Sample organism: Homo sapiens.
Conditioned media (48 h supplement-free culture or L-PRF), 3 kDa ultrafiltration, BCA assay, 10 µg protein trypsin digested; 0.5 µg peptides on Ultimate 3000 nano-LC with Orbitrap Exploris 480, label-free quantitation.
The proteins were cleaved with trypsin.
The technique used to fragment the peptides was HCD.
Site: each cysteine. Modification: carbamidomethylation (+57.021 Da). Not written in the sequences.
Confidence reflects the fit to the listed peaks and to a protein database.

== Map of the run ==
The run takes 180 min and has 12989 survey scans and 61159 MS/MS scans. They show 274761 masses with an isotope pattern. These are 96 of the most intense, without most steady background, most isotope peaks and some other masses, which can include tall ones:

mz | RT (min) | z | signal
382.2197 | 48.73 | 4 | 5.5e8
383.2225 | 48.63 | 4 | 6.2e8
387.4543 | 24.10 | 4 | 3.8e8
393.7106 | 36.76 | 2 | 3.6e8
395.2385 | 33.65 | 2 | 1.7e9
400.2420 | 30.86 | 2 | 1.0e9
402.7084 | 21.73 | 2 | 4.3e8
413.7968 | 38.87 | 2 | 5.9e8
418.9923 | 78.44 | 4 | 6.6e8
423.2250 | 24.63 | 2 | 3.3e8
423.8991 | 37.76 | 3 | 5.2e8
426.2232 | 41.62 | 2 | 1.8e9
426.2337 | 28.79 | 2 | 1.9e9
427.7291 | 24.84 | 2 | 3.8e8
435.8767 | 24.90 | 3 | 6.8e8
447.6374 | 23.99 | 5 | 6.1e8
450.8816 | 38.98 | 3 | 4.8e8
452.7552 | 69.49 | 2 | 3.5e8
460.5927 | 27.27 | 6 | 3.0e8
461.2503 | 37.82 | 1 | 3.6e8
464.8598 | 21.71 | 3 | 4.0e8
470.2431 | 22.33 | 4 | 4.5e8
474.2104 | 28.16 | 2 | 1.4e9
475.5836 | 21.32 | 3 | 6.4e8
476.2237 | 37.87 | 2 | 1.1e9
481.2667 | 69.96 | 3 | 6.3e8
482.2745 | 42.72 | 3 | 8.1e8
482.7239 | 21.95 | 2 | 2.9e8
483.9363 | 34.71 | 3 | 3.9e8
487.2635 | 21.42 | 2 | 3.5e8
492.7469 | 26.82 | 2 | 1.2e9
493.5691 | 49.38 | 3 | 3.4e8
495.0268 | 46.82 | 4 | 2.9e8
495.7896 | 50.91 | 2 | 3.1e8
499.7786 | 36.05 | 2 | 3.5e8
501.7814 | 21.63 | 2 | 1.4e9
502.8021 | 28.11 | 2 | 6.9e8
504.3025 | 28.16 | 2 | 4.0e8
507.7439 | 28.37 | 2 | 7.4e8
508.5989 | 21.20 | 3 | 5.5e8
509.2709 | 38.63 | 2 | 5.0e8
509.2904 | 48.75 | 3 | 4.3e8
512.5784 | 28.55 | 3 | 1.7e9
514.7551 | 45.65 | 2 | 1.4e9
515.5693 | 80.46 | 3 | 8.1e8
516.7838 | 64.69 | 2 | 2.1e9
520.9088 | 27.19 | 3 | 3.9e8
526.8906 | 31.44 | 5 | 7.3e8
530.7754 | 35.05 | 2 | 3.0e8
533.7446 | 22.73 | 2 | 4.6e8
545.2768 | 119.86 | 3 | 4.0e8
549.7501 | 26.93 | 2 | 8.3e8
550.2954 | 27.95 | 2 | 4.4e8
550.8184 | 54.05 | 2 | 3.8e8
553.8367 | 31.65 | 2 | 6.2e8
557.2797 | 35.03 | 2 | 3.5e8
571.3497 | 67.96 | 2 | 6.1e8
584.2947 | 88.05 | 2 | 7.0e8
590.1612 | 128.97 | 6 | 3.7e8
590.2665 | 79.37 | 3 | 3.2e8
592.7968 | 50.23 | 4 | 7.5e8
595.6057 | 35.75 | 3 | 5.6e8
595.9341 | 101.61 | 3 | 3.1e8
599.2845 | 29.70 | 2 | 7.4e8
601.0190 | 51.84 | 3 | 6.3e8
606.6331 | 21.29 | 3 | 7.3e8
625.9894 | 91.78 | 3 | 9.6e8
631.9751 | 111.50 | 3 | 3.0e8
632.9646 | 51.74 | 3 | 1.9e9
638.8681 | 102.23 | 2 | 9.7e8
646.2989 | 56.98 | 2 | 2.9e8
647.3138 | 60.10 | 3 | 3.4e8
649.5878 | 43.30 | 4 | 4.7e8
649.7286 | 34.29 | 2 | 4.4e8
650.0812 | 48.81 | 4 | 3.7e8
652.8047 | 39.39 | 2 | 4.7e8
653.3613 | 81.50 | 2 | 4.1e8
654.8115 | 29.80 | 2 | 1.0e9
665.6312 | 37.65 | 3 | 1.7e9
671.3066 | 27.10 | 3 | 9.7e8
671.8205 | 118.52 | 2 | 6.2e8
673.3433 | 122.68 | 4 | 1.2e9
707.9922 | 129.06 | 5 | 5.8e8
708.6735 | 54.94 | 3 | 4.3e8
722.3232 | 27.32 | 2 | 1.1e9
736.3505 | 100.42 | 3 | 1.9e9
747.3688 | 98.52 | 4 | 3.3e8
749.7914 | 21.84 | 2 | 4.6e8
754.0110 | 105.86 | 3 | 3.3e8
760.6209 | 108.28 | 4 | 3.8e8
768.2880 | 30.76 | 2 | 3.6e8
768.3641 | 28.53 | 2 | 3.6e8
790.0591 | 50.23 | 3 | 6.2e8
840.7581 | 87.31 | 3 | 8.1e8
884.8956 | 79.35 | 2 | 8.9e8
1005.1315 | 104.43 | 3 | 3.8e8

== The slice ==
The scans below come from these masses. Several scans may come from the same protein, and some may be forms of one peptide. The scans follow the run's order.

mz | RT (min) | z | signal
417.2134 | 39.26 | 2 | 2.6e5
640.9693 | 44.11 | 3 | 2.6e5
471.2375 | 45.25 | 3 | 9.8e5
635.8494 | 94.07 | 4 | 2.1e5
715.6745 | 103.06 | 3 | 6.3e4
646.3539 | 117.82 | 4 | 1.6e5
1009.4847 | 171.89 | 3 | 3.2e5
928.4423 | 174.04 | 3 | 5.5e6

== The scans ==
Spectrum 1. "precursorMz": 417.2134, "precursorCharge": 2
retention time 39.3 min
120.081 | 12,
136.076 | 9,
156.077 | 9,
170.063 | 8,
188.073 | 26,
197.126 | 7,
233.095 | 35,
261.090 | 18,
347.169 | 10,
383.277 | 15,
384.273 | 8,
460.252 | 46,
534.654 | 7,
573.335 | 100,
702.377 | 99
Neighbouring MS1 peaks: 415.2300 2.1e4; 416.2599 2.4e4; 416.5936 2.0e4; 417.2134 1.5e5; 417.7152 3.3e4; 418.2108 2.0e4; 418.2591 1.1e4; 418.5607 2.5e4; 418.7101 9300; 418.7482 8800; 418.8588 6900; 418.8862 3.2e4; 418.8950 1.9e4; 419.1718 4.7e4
Peak identities: a2 at 233.095, b2 at 261.090, y4 at 460.252, y5 at 573.335, y6 at 702.377
ID: MELDRAV
Probability correct: 95%

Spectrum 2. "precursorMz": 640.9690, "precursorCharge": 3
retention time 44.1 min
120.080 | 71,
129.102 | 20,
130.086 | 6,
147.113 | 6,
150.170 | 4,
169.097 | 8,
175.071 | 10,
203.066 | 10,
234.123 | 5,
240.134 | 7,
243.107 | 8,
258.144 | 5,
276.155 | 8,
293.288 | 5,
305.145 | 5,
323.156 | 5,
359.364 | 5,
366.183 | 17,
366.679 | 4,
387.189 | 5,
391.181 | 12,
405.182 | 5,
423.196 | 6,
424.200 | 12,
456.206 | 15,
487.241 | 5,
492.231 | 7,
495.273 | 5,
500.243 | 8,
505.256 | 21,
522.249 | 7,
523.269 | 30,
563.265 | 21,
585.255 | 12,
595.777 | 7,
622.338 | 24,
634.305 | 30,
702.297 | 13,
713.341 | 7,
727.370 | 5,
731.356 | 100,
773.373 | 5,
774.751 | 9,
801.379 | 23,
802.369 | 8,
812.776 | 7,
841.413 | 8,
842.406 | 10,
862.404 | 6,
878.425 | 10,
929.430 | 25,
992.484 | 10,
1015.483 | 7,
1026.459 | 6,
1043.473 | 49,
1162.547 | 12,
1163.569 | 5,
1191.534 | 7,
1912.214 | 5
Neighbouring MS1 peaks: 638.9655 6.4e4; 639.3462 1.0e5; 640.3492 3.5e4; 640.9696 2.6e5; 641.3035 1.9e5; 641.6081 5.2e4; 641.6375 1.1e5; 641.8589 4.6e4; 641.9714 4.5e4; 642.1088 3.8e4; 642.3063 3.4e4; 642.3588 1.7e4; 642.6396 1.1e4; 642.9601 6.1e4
Peak identities: imm F at 120.080, y1-H2O at 129.102, y1-NH3 at 130.086, y1 at 147.113, internal PA at 169.097, a2 at 175.071, b2 at 203.066, internal PAA at 240.134, internal QN at 243.107, y2-H2O at 258.144, y2 at 276.155, y7++ at 366.183, y3 at 391.181, internal PAATD at 456.206, y4 at 492.231, internal DVER at 500.243, y5 at 563.265, internal PAATDE at 585.255, b10++ at 595.777, y6 at 634.305, b6 at 702.297, y7-H2O at 713.341, y7 at 731.356, a7 at 773.373, b7 at 801.379, y8 at 878.425, b8 at 929.430, a9 at 1015.483, b9-NH3 at 1026.459, b9 at 1043.473
ID: SDVERDVQNFPAATDEK
Probability correct: 99%

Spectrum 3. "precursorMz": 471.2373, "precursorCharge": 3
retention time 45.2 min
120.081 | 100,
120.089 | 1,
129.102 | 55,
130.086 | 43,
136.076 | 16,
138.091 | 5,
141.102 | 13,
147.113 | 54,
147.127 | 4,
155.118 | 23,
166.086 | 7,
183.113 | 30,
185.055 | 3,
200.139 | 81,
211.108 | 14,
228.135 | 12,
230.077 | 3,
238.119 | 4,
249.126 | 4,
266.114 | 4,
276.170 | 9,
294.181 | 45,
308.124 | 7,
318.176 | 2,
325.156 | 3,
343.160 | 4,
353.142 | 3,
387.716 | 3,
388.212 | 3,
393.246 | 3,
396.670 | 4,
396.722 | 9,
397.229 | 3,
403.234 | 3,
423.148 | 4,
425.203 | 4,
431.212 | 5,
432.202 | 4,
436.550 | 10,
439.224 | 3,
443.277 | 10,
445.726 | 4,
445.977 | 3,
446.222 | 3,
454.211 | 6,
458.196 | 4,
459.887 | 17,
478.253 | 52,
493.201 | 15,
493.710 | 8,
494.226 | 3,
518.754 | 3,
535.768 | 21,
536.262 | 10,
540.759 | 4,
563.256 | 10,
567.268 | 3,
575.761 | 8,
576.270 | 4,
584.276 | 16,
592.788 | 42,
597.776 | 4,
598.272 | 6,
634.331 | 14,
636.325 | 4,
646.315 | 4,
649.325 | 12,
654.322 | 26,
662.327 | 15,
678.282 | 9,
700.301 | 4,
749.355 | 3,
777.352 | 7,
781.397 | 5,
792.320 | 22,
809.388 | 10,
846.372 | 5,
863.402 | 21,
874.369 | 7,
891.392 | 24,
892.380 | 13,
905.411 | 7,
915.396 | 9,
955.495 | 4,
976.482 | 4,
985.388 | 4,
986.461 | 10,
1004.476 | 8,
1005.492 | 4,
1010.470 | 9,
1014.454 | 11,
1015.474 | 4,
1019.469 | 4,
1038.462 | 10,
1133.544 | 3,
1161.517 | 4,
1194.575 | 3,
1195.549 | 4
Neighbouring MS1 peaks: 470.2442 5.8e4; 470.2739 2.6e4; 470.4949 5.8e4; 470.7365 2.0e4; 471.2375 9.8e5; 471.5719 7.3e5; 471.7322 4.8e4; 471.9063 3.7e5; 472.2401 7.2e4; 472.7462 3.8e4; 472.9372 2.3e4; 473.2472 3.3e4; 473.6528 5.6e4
Peak identities: imm F at 120.081, y1-H2O at 129.102, y1-NH3 at 130.086, imm Y at 136.076, y1 at 147.113, a2 at 200.139, b2-NH3 at 211.108, b2 at 228.135, internal ND at 230.077, y2-H2O at 276.170, y2 at 294.181, b3-NH3 at 325.156, internal LND at 343.160, y6-H2O++ at 387.716, y6-NH3++ at 388.212, y3 at 393.246, y6++ at 396.722, y7++ at 478.253, y8++ at 535.768, internal YREN at 563.256, y9-NH3++ at 584.276, y9++ at 592.788, y5 at 636.325, y10++ at 649.325, b7 at 905.411, y7 at 955.495, b8 at 1019.469
ID: NLNDYRENVFK
Probability correct: 99%

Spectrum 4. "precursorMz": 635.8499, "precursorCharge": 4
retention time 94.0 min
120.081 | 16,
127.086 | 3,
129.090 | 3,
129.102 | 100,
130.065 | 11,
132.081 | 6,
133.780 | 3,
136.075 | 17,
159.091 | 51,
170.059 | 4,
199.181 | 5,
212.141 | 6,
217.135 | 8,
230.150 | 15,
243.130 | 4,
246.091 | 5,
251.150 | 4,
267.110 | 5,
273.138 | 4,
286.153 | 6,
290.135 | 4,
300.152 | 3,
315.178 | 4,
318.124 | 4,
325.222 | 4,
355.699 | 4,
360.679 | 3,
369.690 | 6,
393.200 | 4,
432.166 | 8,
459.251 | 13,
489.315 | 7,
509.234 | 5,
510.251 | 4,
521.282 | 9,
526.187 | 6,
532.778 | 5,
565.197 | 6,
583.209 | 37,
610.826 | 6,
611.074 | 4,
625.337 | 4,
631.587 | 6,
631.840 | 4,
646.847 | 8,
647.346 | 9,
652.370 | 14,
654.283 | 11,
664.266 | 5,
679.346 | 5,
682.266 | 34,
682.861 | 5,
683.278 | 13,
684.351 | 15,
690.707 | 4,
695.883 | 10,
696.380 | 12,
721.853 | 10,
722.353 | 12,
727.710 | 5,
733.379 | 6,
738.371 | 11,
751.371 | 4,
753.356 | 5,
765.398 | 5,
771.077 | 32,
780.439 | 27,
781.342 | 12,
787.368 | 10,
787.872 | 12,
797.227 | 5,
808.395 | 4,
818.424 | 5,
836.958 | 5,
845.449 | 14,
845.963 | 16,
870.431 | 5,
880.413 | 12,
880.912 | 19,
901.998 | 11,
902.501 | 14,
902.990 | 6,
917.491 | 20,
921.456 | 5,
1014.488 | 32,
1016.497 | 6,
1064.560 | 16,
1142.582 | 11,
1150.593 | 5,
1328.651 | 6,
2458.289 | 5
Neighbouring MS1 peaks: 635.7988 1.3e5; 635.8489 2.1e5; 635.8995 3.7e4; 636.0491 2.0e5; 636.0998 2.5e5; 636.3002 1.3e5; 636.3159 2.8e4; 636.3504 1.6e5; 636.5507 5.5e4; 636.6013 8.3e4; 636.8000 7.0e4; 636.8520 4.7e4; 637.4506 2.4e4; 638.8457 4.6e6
Peak identities: imm F at 120.081, y1-H2O at 129.102, imm Y at 136.075, b2-H2O at 212.141, b2 at 230.150, internal LEG at 300.152, b3-H2O at 325.222, b6-H2O++ at 360.679, b6++ at 369.690, y7++ at 459.251, y4 at 489.315, internal LEEH at 509.234, b9-H2O++ at 510.251, y8++ at 532.778, b11++ at 625.337, precursor-NH3++++ at 631.587, precursor-NH3++++ 13C at 631.840, y16+++ at 647.346, y5 at 652.370, y11++ at 695.883, y11++ 13C at 696.380, y18+++ at 733.379, b6 at 738.371, y19+++ at 771.077, y6 at 780.439, y14-NH3++ at 836.958, y14++ at 845.449, y15++ at 901.998, y15++ 13C at 902.501, y7 at 917.491, y8 at 1064.560, b10 at 1150.593
ID: TKLEEHLEGIVNIFHQYSVRK
Probability correct: 99%
Probable second peptide in the scan: HGTDDGVVWMNWKGSWYSMRK/4 at m/z 635.80, with y4 at 521.282, b5 at 526.187, b6 at 583.209, b8 at 781.342, y10 at 1328.651

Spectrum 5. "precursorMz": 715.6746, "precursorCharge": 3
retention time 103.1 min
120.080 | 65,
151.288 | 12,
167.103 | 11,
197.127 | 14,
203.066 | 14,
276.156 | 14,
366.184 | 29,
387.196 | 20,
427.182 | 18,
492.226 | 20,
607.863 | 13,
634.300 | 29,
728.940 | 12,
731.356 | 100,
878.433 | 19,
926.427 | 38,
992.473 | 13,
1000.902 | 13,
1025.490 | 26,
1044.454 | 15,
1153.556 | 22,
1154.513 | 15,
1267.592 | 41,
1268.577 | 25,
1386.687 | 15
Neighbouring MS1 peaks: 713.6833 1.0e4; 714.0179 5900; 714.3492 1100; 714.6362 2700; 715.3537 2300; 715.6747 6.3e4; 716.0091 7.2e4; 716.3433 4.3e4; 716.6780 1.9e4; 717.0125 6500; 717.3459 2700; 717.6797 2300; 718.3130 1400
Relative to scan 2, this peptide measures about 224.12 Da heavier. Shared peaks include that scan's y2, y4, y6, y7, y7++ and y8. Shifted by that mass: scan 2's b2 to 427.182 (b4 here), b6 to 926.427 (b8 here), b7 to 1025.490 (b9 here), b8 to 1153.556 (b10 here), b9 to 1267.592 (b11 here).
Peak identities: imm F at 120.080, a2 at 197.127, internal SD at 203.066, y2 at 276.156, y7++ at 366.184, b4 at 427.182, y4 at 492.226, y6 at 634.300, y7 at 731.356, y8 at 878.433, b8 at 926.427, y9 at 992.473, b9 at 1025.490, b10 at 1153.556, b11 at 1267.592
ID: [Gln->pyro-Glu]-QISDVERDVQNFPAATDEK
Probability correct: 99%

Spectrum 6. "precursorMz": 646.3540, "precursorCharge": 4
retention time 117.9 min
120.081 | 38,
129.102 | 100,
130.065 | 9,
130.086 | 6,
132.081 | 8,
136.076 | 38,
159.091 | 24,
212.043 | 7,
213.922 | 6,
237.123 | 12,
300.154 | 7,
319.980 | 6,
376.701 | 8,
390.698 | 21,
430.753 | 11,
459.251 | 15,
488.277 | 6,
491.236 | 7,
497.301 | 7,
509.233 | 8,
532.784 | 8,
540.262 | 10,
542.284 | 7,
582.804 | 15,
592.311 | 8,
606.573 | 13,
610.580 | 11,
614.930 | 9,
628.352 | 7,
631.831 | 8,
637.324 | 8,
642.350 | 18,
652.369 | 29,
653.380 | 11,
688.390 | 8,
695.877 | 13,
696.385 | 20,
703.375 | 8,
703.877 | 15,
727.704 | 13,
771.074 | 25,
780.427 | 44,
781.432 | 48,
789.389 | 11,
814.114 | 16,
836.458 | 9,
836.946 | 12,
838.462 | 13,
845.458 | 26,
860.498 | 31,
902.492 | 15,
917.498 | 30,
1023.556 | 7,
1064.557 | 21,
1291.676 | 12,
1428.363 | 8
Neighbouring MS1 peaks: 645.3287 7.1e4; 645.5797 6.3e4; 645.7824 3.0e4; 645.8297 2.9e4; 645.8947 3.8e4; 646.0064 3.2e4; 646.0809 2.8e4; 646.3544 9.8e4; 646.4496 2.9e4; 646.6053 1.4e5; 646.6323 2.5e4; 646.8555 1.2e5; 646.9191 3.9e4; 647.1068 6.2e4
Relative to scan 4, the neutral mass is about 42.02 Da heavier. Shared peaks include that scan's y6, y7, y7++, y8, y8++, y11++, y14++ and y19+++. Moved by the same mass, divided by the ion's charge: scan 4's b6++ to 390.698.
Peak identities: imm F at 120.081, y1-H2O at 129.102, y1-NH3 at 130.086, imm Y at 136.076, internal LEG at 300.154, b6++ at 390.698, y7++ at 459.251, internal LEEH at 509.233, y8++ at 532.784, b9++ at 540.262, y20++++ at 610.580, y5 at 652.369, y11++ at 695.877, y11++ 13C at 696.385, b12++ at 703.375, b18+++ at 727.704, y19+++ at 771.074, y6 at 780.427, y14-H2O++ at 836.458, y14-NH3++ at 836.946, y14++ at 845.458, y7 at 917.498, y8 at 1064.557, b11 at 1291.676
ID: [Acetyl]-TKLEEHLEGIVNIFHQYSVRK
Probability correct: 90%

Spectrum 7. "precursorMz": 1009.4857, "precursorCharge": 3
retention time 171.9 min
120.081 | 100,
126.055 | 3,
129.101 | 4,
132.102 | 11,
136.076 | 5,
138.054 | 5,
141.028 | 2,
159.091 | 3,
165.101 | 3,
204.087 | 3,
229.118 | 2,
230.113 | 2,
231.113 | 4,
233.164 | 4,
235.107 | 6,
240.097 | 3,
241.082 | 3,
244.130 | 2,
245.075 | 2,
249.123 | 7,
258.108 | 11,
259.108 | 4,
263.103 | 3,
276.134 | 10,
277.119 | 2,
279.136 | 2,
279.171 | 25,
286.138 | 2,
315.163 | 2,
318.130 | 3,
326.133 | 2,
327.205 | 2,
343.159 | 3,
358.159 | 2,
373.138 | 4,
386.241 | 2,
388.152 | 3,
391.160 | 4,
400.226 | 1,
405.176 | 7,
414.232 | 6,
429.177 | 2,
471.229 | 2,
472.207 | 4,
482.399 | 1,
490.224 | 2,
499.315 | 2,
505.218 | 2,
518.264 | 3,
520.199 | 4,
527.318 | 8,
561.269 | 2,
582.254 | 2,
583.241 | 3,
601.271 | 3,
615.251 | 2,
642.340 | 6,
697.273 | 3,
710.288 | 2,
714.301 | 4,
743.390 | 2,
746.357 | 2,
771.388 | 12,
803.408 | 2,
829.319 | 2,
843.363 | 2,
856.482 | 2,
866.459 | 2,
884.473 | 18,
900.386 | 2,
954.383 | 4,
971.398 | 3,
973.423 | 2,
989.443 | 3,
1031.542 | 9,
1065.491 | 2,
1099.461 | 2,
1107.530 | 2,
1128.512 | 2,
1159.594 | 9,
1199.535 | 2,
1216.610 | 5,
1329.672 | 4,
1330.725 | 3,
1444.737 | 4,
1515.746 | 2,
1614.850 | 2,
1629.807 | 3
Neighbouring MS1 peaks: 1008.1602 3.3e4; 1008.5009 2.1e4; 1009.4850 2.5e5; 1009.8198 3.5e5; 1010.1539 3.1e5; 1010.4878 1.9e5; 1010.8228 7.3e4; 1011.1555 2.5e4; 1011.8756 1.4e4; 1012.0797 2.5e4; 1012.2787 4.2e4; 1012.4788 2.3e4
Peak identities: imm F at 120.081, y1 at 132.102, internal ID at 229.118, internal EQ-CO at 230.113, internal DF-CO at 235.107, internal EQ-H2O at 240.097, b2 at 244.130, internal DE at 245.075, internal EF-CO at 249.123, internal EQ at 258.108, internal EF-H2O at 259.108, internal DF at 263.103, internal FQ at 276.134, internal EF at 277.119, y2 at 279.171, internal GLD at 286.138, b3 at 315.163, internal QVD at 343.159, internal IDE at 358.159, a4 at 386.241, internal DFQ at 391.160, internal FQE at 405.176, b4 at 414.232, y4-H2O at 518.264, internal DFQE at 520.199, b5 at 527.318, b6 at 642.340, a7 at 743.390, b7 at 771.388, b8-H2O at 866.459, b8 at 884.473, b9 at 1031.542, b19++ at 1065.491, b10 at 1159.594, b11 at 1216.610, b13 at 1444.737, b14 at 1515.746, b15 at 1629.807
ID: DKAVIDEIFQGLDANQDEQVDFQEFI
Probability correct: 99%

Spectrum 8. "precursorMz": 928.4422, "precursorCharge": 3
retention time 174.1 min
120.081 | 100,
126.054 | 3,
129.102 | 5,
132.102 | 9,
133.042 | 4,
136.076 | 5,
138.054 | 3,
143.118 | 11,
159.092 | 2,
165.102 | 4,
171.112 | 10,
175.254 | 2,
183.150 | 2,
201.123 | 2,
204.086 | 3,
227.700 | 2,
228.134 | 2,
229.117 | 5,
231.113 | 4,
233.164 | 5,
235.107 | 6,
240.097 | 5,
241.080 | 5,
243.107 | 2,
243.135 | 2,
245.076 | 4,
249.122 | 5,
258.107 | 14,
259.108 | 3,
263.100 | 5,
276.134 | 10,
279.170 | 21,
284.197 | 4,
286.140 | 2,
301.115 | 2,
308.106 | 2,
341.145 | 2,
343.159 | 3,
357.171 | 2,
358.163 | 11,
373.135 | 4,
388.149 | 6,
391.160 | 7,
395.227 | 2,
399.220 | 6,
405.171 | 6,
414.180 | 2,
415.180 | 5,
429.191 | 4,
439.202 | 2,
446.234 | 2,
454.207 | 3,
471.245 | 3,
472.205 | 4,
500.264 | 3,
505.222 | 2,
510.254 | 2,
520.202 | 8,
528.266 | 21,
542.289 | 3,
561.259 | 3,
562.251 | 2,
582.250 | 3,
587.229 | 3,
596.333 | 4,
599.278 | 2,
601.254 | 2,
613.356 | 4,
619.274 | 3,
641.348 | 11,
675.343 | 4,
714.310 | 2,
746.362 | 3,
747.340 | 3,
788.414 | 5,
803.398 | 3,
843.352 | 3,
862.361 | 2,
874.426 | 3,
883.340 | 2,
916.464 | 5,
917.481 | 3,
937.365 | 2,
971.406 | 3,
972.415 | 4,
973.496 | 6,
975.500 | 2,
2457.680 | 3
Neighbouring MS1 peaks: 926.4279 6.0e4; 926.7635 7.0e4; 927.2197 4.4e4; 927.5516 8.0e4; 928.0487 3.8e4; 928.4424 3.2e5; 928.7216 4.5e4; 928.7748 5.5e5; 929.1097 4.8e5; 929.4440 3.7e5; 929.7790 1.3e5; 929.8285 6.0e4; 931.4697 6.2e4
Against scan 7, the neutral mass is about 243.13 Da lighter. Recurring here: that scan's y1 and y2. Moved by the same mass: that scan's b6 to 399.220 (b4 here), b7 to 528.266 (b5 here), b8 to 641.348 (b6 here), b9 to 788.414 (b7 here), b10 to 916.464 (b8 here).
Peak identities: imm F at 120.081, y1 at 132.102, a2 at 143.118, b2 at 171.112, internal ID-CO at 201.123, internal QV at 228.134, internal ID at 229.117, internal DF-CO at 235.107, internal EQ-H2O at 240.097, internal NQ at 243.107, internal EI at 243.135, internal DE at 245.076, internal EQ at 258.107, internal DF at 263.100, internal FQ at 276.134, y2 at 279.170, b3 at 284.197, internal GLD at 286.140, internal DAN at 301.115, internal QVD at 343.159, internal IDE at 358.163, internal QDE at 373.135, internal DFQ at 391.160, b4 at 399.220, internal IDEI at 471.245, internal DEQV at 472.205, b5-H2O at 510.254, internal DFQE at 520.202, b5 at 528.266, a6 at 613.356, b6 at 641.348, b7 at 788.414, b8 at 916.464, b9 at 973.496
ID: AVIDEIFQGLDANQDEQVDFQEFI
Probability correct: 90%

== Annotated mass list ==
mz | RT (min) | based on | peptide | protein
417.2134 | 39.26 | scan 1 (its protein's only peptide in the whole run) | MELDRAV | FCN2 (rests on one peptide)
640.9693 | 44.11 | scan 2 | SDVERDVQNFPAATDEK | DIAPH1
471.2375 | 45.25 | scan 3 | NLNDYRENVFK | ANP32A
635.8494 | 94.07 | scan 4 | TKLEEHLEGIVNIFHQYSVRK | S100A12
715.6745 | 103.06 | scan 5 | [Gln->pyro-Glu]-QISDVERDVQNFPAATDEK | DIAPH1
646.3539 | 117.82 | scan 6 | [Acetyl]-TKLEEHLEGIVNIFHQYSVRK | S100A12
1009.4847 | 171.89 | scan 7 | DKAVIDEIFQGLDANQDEQVDFQEFI | S100A12
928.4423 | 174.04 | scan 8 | AVIDEIFQGLDANQDEQVDFQEFI | S100A12

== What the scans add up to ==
- Scans 2 and 5: 2 peptides of Protein diaphanous homolog 1 (DIAPH1, O60610). These scans cover residues 1065-1083 of its 1272 residues.
- Scans 4, 6, 7 and 8: 3 peptides of Protein S100-A12 (S100A12, P80511). These scans cover residues 2-22 and 50-75 of its 92 residues.